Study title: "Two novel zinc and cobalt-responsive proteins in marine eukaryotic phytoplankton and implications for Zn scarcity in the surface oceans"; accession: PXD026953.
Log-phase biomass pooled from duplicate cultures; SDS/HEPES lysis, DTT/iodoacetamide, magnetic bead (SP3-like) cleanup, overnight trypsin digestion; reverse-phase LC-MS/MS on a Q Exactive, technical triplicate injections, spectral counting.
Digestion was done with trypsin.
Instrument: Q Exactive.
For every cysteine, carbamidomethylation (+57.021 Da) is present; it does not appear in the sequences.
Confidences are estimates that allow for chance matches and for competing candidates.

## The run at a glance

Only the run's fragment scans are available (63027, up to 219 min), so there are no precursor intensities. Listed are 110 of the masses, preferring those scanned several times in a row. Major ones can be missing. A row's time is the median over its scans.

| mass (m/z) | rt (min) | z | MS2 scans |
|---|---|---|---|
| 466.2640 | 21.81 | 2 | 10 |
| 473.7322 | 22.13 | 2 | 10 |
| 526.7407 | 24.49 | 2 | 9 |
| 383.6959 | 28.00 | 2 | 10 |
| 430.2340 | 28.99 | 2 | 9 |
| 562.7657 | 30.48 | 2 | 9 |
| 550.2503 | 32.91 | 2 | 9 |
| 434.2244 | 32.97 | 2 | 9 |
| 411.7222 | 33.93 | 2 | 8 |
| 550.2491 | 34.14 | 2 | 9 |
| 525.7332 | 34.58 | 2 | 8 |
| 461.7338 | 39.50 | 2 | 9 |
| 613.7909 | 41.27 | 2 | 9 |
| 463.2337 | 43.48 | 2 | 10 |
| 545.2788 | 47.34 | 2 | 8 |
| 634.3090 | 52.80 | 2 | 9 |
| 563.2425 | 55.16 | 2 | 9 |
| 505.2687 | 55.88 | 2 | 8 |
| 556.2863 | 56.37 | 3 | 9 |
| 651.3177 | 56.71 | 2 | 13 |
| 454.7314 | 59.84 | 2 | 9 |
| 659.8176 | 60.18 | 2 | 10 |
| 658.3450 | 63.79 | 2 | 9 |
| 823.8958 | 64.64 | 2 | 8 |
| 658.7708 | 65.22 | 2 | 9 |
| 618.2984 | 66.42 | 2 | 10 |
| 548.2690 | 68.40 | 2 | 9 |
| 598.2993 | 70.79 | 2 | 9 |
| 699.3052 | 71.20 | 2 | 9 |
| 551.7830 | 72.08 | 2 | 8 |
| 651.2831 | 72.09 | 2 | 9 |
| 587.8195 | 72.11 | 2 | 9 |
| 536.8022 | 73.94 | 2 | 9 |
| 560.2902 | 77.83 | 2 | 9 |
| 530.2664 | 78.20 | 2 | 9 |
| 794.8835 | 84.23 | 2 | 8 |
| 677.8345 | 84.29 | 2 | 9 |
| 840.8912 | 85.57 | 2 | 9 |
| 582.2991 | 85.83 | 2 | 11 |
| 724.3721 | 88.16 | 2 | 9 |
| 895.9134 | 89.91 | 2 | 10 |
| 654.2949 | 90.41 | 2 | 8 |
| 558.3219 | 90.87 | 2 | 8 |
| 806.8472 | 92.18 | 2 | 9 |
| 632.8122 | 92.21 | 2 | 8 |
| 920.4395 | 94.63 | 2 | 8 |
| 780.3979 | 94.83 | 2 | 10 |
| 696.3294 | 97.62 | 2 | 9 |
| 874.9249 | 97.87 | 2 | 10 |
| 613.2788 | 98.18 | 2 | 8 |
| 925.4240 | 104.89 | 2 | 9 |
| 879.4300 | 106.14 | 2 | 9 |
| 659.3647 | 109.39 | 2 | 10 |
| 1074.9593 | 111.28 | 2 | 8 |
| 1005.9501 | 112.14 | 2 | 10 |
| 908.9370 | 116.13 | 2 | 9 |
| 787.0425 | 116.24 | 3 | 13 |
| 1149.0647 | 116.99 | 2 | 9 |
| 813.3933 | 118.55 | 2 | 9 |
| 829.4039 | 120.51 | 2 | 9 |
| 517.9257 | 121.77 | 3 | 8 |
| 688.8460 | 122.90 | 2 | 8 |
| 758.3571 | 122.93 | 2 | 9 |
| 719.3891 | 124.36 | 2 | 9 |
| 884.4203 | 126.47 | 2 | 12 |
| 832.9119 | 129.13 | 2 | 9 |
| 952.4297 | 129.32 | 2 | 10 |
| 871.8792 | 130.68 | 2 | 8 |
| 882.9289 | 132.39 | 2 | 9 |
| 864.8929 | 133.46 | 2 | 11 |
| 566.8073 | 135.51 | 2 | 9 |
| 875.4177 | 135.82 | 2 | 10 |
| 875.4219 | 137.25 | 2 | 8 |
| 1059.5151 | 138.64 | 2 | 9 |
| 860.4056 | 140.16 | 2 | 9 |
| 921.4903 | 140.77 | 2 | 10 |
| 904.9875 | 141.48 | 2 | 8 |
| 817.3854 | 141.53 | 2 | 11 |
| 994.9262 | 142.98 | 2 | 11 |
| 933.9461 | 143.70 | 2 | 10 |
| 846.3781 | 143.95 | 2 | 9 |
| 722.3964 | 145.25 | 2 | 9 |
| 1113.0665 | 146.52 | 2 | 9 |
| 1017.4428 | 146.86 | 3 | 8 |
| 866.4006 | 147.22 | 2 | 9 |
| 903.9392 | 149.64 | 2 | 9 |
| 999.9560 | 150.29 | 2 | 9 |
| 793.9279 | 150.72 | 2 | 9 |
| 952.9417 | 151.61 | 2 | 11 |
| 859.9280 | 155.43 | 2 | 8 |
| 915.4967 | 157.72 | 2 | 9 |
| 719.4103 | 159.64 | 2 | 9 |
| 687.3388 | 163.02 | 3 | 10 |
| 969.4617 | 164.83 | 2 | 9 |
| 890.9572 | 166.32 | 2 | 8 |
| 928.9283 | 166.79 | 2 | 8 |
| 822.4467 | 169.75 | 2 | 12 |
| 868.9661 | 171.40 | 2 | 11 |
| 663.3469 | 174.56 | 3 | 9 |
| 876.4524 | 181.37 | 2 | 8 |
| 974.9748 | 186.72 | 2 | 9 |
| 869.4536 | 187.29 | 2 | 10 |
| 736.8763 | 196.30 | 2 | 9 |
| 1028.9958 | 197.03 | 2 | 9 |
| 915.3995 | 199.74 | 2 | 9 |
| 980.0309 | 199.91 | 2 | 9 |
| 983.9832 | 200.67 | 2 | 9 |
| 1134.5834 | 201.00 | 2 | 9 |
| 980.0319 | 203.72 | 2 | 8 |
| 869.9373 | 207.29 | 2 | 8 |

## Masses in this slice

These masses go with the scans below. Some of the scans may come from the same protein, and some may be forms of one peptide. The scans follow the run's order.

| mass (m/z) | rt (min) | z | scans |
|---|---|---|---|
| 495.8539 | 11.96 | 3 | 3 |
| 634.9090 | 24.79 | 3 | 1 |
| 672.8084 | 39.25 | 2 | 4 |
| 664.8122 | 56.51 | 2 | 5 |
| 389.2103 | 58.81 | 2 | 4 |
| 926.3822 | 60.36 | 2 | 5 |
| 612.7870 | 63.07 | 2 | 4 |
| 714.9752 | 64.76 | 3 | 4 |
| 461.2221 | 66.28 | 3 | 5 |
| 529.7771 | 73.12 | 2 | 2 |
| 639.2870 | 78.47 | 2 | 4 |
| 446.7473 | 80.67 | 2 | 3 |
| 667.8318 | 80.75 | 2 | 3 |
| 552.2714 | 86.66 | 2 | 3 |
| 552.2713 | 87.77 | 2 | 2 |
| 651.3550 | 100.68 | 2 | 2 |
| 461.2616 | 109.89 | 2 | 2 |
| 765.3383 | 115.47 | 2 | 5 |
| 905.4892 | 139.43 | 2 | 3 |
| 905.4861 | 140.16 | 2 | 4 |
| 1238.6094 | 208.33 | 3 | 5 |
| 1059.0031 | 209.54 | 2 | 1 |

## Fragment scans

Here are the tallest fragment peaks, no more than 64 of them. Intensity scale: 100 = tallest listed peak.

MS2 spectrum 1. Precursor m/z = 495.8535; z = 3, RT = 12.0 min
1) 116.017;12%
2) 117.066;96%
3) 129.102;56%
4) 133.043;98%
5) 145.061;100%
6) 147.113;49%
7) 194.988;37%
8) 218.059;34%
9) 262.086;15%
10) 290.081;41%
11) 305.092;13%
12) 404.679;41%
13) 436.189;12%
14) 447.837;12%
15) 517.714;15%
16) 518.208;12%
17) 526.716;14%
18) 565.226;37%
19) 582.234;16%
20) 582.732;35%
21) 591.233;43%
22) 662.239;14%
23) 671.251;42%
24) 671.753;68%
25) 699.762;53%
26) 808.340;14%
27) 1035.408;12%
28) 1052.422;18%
Best match: SGCEEDDKECEK (confidence 0.99)
Matched peaks:
- 145.061: b2
- 133.043: immonium C(cam)
- 117.066: a2
- 671.753: y10^2+ 13C
- 129.102: y1-H2O
- 699.762: y11^2+
- 147.113: y1
- 591.233: y9^2+
- 671.251: y10^2+
- 290.081: int(CE)
- 404.679: y6^2+
- 565.226: y4
- 218.059: int(GC)
- 1052.422: y8
- 582.234: y9-H2O^2+
- 517.714: y8-H2O^2+
- 262.086: int(CE-CO)
- 526.716: y8^2+
- 662.239: y10-H2O^2+
- 305.092: b3
- 436.189: y3
- 447.837: y10^3+

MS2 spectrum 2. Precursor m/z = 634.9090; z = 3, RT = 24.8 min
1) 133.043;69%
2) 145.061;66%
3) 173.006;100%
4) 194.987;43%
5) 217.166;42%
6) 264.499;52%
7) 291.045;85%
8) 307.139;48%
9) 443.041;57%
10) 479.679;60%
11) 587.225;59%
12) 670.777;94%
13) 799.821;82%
Best match: SGCEEDDKECEKECK (confidence 0.90)
Matched peaks:
- 670.777: y10^2+
- 799.821: y12^2+
- 133.043: immonium C(cam)
- 145.061: b2
- 307.139: y2

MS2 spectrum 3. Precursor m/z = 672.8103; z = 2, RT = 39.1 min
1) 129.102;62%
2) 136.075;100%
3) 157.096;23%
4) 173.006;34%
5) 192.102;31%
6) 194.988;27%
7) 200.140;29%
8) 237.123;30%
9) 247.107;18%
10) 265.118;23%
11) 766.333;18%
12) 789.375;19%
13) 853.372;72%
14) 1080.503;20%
Best match: YTNLSGQEGTM[+15.9949]K (confidence 0.90)
Matched peaks:
- 136.075: immonium Y
- 853.372: y8
- 129.102: y1-H2O
- 237.123: a2
- 265.118: b2
- 1080.503: y10
- 789.375: y8-CH4SO
- 247.107: b2-H2O
- 766.333: y7

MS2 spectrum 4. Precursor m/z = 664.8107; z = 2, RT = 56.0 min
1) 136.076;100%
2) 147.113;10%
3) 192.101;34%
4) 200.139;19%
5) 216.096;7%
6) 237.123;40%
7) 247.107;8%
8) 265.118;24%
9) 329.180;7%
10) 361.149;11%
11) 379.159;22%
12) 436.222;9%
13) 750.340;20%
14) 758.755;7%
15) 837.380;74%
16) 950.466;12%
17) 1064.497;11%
Relative to scan 3, the neutral mass is about 16.00 Da lighter. Shared peaks include scan 3's b2. Shifted by that mass: that scan's y7 to 750.340, y8 to 837.380, y10 to 1064.497.
Best match: YTNLSGQEGTMK (confidence 0.99)
Matched peaks:
- 136.076: immonium Y
- 837.380: y8
- 237.123: a2
- 265.118: b2
- 379.159: b3
- 750.340: y7
- 950.466: y9
- 361.149: b3-H2O
- 1064.497: y10
- 147.113: y1
- 436.222: y4
- 247.107: b2-H2O
- 329.180: int(TNL)
- 216.096: int(TN)

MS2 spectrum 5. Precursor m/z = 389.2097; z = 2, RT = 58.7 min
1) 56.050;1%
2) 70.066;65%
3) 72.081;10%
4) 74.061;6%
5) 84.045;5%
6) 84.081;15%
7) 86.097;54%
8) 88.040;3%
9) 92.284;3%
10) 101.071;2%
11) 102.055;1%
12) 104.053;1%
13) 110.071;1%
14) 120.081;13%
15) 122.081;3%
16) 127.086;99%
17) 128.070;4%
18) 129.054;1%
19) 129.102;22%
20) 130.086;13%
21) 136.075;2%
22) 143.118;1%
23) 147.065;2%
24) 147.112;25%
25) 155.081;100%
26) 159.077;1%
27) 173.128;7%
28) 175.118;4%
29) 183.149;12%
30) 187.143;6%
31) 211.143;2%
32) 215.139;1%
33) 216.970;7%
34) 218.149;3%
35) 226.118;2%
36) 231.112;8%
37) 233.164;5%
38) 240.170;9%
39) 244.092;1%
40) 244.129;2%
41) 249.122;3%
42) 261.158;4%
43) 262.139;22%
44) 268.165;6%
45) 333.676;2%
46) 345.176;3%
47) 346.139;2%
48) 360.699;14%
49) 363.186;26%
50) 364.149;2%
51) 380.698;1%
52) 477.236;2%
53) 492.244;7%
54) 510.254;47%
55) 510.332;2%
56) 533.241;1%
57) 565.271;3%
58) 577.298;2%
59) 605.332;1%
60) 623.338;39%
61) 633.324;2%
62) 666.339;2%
Best match: no confident match

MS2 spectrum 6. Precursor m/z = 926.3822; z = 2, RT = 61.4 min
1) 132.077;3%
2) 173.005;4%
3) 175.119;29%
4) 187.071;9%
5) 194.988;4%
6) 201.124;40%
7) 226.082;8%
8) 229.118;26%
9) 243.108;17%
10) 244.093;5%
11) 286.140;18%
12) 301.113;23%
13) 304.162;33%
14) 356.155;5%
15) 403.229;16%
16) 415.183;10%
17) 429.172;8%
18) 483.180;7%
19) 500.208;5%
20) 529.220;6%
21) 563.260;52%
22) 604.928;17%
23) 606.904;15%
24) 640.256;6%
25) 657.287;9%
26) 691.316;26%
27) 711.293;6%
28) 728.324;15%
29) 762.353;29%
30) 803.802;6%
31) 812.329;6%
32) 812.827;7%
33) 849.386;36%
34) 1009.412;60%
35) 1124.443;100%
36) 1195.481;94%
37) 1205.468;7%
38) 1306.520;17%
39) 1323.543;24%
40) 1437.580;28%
Best match: DIGENQADCSAQCVER (confidence 0.99)
Matched peaks:
- 1124.443: y9
- 1195.481: y10
- 1009.412: y8
- 563.260: y4
- 201.124: a2
- 849.386: y7
- 304.162: y2
- 762.353: y6
- 175.119: y1
- 1437.580: y12
- 691.316: y5
- 229.118: b2
- 1323.543: y11
- 301.113: int(GEN)
- 286.140: b3
- 1306.520: y11-NH3
- 243.108: int(NQ)
- 403.229: y3
- 728.324: b7
- 415.183: b4
- 187.071: int(GE)
- 657.287: b6
- 429.172: int(GENQ)
- 226.082: int(EN-H2O)
- 812.827: y14^2+ 13C
- 812.329: y14^2+
- 640.256: b6-NH3
- 529.220: b5
- 803.802: y14-NH3^2+
- 711.293: b7-NH3
- 244.093: int(EN)

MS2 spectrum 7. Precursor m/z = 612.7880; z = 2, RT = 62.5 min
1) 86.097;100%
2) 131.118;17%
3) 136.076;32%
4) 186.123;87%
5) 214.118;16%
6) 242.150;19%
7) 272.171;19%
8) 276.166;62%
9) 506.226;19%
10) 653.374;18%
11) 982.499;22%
Best match: NVPGM[+15.9949]YGVDTR (confidence 0.60)
Matched peaks:
- 186.123: a2
- 276.166: y2
- 136.076: immonium Y
- 506.226: y9^2+
- 214.118: b2

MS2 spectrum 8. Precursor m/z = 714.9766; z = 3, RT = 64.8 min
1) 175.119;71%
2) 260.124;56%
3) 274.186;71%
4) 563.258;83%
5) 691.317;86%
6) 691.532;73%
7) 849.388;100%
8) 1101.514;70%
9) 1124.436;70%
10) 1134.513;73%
Compared with scan 6, the neutral mass is about 291.16 Da heavier. Shared peaks include that scan's y1, y4, y5, y7 and y9.
Best match: YKDIGENQADCSAQCVER (confidence 0.90)
Matched peaks:
- 849.388: y7
- 691.317: y5
- 563.258: y4
- 1134.513: b10
- 175.119: y1
- 1124.436: y9

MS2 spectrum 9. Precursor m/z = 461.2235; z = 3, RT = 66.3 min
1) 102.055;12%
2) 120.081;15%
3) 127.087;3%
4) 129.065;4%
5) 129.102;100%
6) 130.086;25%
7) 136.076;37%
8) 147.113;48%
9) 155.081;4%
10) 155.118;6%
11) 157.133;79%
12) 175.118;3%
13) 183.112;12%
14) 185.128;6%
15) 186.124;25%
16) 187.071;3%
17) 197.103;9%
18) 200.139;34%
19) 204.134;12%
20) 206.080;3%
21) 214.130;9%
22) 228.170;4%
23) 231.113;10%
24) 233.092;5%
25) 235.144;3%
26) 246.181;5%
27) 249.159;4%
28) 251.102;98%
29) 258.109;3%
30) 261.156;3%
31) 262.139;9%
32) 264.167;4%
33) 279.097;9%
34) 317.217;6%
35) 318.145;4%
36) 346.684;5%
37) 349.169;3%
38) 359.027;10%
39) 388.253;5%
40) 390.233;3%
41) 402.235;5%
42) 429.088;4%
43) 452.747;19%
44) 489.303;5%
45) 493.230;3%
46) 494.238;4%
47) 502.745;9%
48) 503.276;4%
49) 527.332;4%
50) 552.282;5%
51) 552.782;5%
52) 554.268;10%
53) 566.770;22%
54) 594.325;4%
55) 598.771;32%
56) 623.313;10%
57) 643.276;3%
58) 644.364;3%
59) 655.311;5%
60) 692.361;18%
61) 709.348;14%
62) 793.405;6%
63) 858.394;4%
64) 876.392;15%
Best match: DYVKDEEDAAVK (confidence 0.90)
Matched peaks:
- 129.102: y1-H2O
- 251.102: a2
- 147.113: y1
- 136.076: immonium Y
- 130.086: y1-NH3
- 876.392: y8
- 102.055: immonium E
- 502.745: y9^2+
- 279.097: b2
- 317.217: y3
- 388.253: y4
- 552.782: y10^2+ 13C
- 552.282: y10^2+
- 246.181: y2
- 503.276: y5
- 494.238: y9-NH3^2+
- 228.170: y2-H2O
- 258.109: int(DAA)

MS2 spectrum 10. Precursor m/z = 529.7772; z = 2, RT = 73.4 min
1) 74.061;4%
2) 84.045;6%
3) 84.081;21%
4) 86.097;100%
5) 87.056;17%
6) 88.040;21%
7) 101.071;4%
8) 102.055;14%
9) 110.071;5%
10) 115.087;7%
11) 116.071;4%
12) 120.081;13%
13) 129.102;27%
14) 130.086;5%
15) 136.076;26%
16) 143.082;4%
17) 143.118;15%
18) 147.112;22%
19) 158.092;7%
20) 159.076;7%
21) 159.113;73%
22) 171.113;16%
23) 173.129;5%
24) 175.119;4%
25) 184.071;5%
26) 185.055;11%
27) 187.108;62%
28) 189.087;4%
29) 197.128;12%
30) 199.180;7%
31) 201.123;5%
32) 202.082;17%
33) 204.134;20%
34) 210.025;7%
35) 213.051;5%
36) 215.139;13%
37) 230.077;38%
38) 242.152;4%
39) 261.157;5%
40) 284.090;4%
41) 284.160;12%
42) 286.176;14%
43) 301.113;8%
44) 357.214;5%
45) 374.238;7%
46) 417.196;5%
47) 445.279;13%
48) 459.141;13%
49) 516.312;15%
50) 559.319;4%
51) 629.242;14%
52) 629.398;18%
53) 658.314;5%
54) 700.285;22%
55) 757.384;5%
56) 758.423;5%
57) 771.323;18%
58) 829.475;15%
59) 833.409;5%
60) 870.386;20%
Best match: NDAELAAGLGK (confidence 0.99)
Matched peaks:
- 86.097: immonium L/I
- 187.108: y2-NH3
- 230.077: b2
- 129.102: y1-H2O
- 147.112: y1
- 88.040: immonium D
- 84.081: immonium K-NH3
- 204.134: y2
- 629.398: y7
- 87.056: a1
- 202.082: a2
- 171.113: int(GL)
- 516.312: y6
- 143.118: int(GL-CO)
- 829.475: y9
- 102.055: immonium E
- 445.279: y5
- 301.113: b3
- 115.087: int(AA-CO)
- 374.238: y4
- 84.045: immonium E-H2O
- 357.214: y4-NH3
- 213.051: b2-NH3
- 130.086: y1-NH3
- 284.090: b3-NH3
- 143.082: int(AA)

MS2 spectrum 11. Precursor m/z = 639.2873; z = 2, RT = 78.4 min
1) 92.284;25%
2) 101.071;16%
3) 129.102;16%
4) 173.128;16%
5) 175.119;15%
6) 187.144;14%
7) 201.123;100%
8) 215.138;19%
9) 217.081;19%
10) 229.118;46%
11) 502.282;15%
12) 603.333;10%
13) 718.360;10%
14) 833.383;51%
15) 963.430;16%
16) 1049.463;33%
Best match: DLSEDDTPMVR (confidence 0.99)
Matched peaks:
- 201.123: a2
- 833.383: y7
- 229.118: b2
- 1049.463: y9
- 217.081: int(SE)
- 175.119: y1
- 502.282: y4
- 718.360: y6
- 603.333: y5

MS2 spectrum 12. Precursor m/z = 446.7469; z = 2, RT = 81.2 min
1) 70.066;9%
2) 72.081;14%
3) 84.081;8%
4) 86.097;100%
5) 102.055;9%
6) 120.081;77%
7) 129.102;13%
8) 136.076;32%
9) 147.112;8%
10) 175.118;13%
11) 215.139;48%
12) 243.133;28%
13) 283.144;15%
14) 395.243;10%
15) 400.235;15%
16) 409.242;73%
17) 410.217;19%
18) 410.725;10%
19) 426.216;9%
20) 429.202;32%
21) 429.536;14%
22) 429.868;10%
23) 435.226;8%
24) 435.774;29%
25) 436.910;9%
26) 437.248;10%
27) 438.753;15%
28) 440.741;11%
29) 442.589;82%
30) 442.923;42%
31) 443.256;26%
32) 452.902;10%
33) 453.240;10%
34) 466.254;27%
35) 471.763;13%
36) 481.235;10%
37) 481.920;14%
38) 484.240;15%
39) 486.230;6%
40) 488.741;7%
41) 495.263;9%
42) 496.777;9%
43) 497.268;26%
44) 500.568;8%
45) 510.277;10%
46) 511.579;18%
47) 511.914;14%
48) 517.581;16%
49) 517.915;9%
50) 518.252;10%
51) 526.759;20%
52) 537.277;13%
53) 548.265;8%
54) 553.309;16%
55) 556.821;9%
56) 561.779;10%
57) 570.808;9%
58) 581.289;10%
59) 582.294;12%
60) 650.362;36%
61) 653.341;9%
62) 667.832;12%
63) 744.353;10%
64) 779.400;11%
Best match: unknown

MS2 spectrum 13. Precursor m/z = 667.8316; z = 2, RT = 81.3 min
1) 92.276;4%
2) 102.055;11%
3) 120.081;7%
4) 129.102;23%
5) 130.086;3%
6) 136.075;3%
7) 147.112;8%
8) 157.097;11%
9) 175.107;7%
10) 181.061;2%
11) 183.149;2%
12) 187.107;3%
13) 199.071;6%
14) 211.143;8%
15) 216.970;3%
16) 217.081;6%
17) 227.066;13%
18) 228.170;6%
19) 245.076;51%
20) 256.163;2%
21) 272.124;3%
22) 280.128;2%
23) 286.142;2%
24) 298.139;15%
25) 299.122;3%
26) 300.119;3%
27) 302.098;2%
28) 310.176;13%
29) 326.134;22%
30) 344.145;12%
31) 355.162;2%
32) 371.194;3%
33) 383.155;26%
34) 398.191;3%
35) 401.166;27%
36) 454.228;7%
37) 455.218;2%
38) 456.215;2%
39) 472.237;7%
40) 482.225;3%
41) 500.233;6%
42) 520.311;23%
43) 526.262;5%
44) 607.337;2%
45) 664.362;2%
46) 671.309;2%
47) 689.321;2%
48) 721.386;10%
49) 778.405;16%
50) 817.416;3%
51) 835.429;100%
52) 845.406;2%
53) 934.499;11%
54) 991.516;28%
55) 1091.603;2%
Best match: EDVGVGGGGSPLYK (confidence 0.99)
Matched peaks:
- 835.429: y9
- 245.076: b2
- 991.516: y11
- 401.166: b4
- 383.155: b4-H2O
- 129.102: y1-H2O
- 520.311: y4
- 326.134: b3-H2O
- 778.405: y8
- 310.176: y2
- 227.066: b2-H2O
- 344.145: b3
- 934.499: y10
- 157.097: int(VG)
- 102.055: a1
- 721.386: y7
- 147.112: y1
- 211.143: int(PL)
- 472.237: a5
- 500.233: b5
- 217.081: a2
- 136.075: immonium Y
- 272.124: int(DVG)
- 817.416: y9-H2O
- 130.086: y1-NH3
- 482.225: b5-H2O
- 371.194: int(DVGV)
- 256.163: int(VGV)
- 183.149: int(PL-CO)
- 607.337: y5
- 664.362: y6

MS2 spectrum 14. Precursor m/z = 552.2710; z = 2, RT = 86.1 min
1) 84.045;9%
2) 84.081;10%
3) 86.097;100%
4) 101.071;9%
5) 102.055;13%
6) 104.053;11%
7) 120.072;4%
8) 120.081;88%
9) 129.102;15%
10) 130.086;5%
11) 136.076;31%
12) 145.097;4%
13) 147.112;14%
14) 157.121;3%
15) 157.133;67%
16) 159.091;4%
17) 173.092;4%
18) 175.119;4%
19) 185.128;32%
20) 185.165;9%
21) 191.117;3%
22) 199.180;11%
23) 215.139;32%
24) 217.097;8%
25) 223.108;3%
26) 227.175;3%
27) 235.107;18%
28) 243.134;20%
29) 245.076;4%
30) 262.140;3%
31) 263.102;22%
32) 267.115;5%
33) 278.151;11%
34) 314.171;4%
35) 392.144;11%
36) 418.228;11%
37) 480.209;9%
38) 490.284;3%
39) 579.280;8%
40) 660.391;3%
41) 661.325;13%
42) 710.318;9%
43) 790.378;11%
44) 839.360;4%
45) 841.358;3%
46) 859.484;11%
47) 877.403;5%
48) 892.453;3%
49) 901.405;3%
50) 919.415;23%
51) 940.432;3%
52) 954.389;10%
Best match: ALEEGWGVDK (confidence 0.99)
Matched peaks:
- 86.097: immonium L/I
- 157.133: a2
- 215.139: int(LE-CO)
- 185.128: b2
- 919.415: y8
- 243.134: int(LE)
- 129.102: y1-H2O
- 147.112: y1
- 661.325: y6
- 102.055: immonium E
- 418.228: y4
- 790.378: y7
- 84.081: immonium K-NH3
- 84.045: immonium E-H2O
- 130.086: y1-NH3
- 159.091: immonium W
- 314.171: b3
- 262.140: y2
- 901.405: y8-H2O
Likely interfering peptide: FDEMVSDMK/2 at m/z 551.23, with b2 263.102, y2 278.151, b3 392.144, y4 480.209, y5 579.280, y6 710.318, y7 839.360, y8 954.389

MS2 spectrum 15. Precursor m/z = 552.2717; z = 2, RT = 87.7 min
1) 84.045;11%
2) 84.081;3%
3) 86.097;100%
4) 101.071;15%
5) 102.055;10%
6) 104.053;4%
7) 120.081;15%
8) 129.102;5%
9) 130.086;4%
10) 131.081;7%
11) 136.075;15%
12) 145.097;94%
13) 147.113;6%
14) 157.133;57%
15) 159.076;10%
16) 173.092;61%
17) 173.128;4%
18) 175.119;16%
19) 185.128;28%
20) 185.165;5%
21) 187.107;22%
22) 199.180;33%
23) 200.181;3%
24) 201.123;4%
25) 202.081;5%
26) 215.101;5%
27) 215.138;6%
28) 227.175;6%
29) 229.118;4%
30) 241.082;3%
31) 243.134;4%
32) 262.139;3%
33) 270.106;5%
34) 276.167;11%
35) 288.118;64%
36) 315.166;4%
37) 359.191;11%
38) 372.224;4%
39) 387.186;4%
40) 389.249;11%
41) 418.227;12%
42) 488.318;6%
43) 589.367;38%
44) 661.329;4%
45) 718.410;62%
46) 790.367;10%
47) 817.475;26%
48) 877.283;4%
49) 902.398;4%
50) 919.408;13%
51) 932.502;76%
The same precursor as scan 14, but 2 min later. Recurring here: that scan's b2, y1, y2, y4, y6, y7 and y8.
Best match: ALEEGWGVDK (confidence 0.99)
Matched peaks:
- 86.097: immonium L/I
- 157.133: a2
- 185.128: b2
- 919.408: y8
- 418.227: y4
- 84.045: immonium E-H2O
- 102.055: immonium E
- 790.367: y7
- 147.113: y1
- 129.102: y1-H2O
- 130.086: y1-NH3
- 661.329: y6
- 262.139: y2
- 84.081: immonium K-NH3

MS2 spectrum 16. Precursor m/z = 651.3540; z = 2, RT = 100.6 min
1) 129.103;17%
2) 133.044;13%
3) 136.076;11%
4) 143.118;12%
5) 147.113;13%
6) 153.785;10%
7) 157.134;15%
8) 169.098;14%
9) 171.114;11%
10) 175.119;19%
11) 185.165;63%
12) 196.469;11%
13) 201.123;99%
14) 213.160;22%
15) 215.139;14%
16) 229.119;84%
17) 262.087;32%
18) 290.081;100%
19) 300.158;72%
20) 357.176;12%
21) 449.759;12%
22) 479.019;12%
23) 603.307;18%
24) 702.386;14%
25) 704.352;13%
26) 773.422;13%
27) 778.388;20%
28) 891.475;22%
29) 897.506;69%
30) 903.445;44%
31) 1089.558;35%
Best match: IVTTNAVADLER (confidence 0.90)
Matched peaks:
- 300.158: int(ADL)
- 185.165: a2
- 1089.558: y10
- 213.160: b2
- 175.119: y1
- 603.307: y5
- 702.386: y6
- 773.422: y7
- 357.176: int(AVAD)

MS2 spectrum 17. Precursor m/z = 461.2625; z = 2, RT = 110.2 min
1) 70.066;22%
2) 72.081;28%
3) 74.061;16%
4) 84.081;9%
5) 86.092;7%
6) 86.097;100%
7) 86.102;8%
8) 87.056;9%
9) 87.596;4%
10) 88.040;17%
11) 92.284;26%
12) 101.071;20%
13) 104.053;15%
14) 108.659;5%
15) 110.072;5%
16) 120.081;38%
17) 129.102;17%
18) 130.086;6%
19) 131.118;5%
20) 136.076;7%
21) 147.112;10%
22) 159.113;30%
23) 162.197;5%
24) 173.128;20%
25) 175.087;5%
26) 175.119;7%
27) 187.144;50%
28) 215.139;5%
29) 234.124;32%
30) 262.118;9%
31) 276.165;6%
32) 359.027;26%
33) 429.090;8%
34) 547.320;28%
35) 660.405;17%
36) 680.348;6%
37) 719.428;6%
Best match: NFISLATR (confidence 0.60)
Matched peaks:
- 86.097: immonium L/I
- 120.081: immonium F
- 234.124: a2
- 547.320: y5
- 660.405: y6
- 74.061: immonium T
- 262.118: b2
- 87.056: a1
- 175.119: y1
- 276.165: y2

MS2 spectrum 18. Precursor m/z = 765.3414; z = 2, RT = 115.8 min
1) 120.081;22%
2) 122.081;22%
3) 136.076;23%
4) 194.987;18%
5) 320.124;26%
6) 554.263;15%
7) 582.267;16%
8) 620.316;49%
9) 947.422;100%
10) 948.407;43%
Best match: FGDYVPDDPNSFR as its M+1 isotope (confidence 0.80)
Matched peaks:
- 947.422: y8
- 620.316: y5
- 320.124: b3
- 136.076: immonium Y
- 120.081: immonium F
- 582.267: b5
- 554.263: a5

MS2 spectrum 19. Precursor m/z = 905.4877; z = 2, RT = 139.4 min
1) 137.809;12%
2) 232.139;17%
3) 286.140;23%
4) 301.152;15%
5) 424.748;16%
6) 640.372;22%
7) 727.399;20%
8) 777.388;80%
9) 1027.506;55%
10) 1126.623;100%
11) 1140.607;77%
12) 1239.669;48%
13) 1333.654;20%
Best match: GEVATLVLADNSPPLTGR (confidence 0.90)
Matched peaks:
- 1140.607: y11
- 1027.506: y10
- 1239.669: y12
- 286.140: b3
- 640.372: y6
- 727.399: y7
- 232.139: y2

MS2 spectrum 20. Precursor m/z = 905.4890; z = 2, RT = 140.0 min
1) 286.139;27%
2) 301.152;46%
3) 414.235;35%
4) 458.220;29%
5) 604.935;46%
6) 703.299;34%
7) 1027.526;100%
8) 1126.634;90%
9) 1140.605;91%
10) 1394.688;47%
Same precursor as scan 19. Recurring here: that scan's b3, y10 and y11.
Best match: GEVATLVLADNSPPLTGR (confidence 0.60)
Matched peaks:
- 1027.526: y10
- 1140.605: y11
- 458.220: b5
- 286.139: b3

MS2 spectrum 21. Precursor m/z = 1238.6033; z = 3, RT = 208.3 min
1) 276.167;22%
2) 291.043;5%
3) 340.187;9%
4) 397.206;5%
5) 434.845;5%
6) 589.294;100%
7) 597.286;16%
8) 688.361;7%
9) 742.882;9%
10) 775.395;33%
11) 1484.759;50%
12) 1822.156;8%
Best match: M[+15.9949]VNPALDGLEGIDSNLTDDEIPLEEQISVPTDTR as its M+1 isotope (confidence 0.50)
Matched peaks:
- 589.294: y5
- 1484.759: y13
- 775.395: y7
- 276.167: y2
- 597.286: int(PLEEQ)
- 742.882: y13^2+
- 340.187: int(EIP)
- 688.361: y6
- 397.206: int(PALD)

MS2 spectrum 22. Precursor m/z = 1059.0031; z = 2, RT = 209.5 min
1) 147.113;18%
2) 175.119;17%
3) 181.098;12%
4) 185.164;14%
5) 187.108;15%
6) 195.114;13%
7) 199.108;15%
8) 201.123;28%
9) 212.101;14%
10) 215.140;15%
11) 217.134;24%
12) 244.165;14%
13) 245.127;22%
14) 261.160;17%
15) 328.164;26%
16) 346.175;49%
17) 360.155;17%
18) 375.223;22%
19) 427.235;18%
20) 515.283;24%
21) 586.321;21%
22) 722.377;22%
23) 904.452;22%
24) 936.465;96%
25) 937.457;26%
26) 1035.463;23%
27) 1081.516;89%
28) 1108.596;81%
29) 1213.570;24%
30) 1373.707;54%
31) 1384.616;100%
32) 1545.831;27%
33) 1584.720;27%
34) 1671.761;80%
Best match: FPTVSSLGDMPFDAFELDK as its M+1 isotope (confidence 0.99)
Matched peaks:
- 1384.616: y12
- 1081.516: y9
- 1671.761: y15
- 346.175: b3
- 201.123: int(TV)
- 1584.720: y14
- 328.164: b3-H2O
- 217.134: a2
- 1035.463: b10
- 245.127: b2
- 375.223: y3
- 904.452: b9
- 722.377: y6
- 427.235: b4-H2O
- 147.113: y1
- 360.155: int(PFD)
- 187.108: int(VS)
- 199.108: int(PT)
- 181.098: int(PT-H2O)

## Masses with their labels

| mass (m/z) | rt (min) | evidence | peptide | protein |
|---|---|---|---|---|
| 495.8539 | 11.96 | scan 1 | SGCEEDDKECEK | Uncharacterized protein (B5YLZ3) |
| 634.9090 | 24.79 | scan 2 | SGCEEDDKECEKECK | Uncharacterized protein (B5YLZ3) |
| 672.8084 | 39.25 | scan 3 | YTNLSGQEGTM[+15.9949]K | Carbamoyl-phosphate synthase (glutamine-hydrolyzing) (B8C8T5) |
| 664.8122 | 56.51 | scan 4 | YTNLSGQEGTMK | Carbamoyl-phosphate synthase (glutamine-hydrolyzing) (B8C8T5) |
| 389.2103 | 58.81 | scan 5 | not assigned | - |
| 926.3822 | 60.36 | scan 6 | DIGENQADCSAQCVER | Uncharacterized protein (B5YLZ3) |
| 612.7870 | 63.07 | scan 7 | NVPGM[+15.9949]YGVDTR (uncertain) | Carbamoyl-phosphate synthase (glutamine-hydrolyzing) (B8C8T5), if the peptide is right |
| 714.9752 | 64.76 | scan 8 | YKDIGENQADCSAQCVER | Uncharacterized protein (B5YLZ3) |
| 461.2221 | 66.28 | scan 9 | DYVKDEEDAAVK | Uncharacterized protein (B5YLZ3) |
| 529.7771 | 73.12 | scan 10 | NDAELAAGLGK | PGK1 |
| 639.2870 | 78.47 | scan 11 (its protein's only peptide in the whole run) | DLSEDDTPMVR | TOG domain-containing protein (B8C992) (rests on one peptide) |
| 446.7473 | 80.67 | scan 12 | not assigned | - |
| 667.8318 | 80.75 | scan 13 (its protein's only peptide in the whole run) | EDVGVGGGGSPLYK | Uncharacterized protein (B8C7S9) (rests on one peptide) |
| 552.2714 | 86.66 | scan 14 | ALEEGWGVDK | Carbamoyl-phosphate synthase (glutamine-hydrolyzing) (B8C8T5) |
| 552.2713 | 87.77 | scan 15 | ALEEGWGVDK | Carbamoyl-phosphate synthase (glutamine-hydrolyzing) (B8C8T5) |
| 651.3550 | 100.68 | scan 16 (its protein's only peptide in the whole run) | IVTTNAVADLER | dolichyl-diphosphooligosaccharide--protein glycotransferase (B8C135) (rests on one peptide) |
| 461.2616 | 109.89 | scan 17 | NFISLATR (uncertain) | Carbamoyl-phosphate synthase (glutamine-hydrolyzing) (B8C8T5), if the peptide is right |
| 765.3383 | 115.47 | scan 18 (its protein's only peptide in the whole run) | FGDYVPDDPNSFR as its M+1 isotope (uncertain) | Protein transport protein SEC23 (B8BZ96), if the peptide is right (rests on one peptide) |
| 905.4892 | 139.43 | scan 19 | GEVATLVLADNSPPLTGR | Carbamoyl-phosphate synthase (glutamine-hydrolyzing) (B8C8T5) |
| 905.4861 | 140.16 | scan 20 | GEVATLVLADNSPPLTGR (uncertain) | Carbamoyl-phosphate synthase (glutamine-hydrolyzing) (B8C8T5), if the peptide is right |
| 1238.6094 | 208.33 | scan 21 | M[+15.9949]VNPALDGLEGIDSNLTDDEIPLEEQISVPTDTR as its M+1 isotope (uncertain) | Carbamoyl-phosphate synthase (glutamine-hydrolyzing) (B8C8T5), if the peptide is right |
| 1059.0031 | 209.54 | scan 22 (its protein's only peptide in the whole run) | FPTVSSLGDMPFDAFELDK as its M+1 isotope | Uncharacterized protein (B8C1C6) (rests on one peptide) |

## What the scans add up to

- Scans 1, 2, 6, 8 and 9: 5 peptides of Uncharacterized protein (THAPS_25387, B5YLZ3, Thalassiosira pseudonana). These scans cover residues 62-79, 279-293 and 298-309 of its 332 residues.
- Scans 3, 4, 14, 15 and 19: 3 peptides of Carbamoyl-phosphate synthase (glutamine-hydrolyzing) (THAPSDRAFT_24248, B8C8T5, Thalassiosira pseudonana). These scans cover residues 17-34, 837-846 and 905-916 of its 1535 residues. Scans 7, 17, 20 and 21 may belong here too.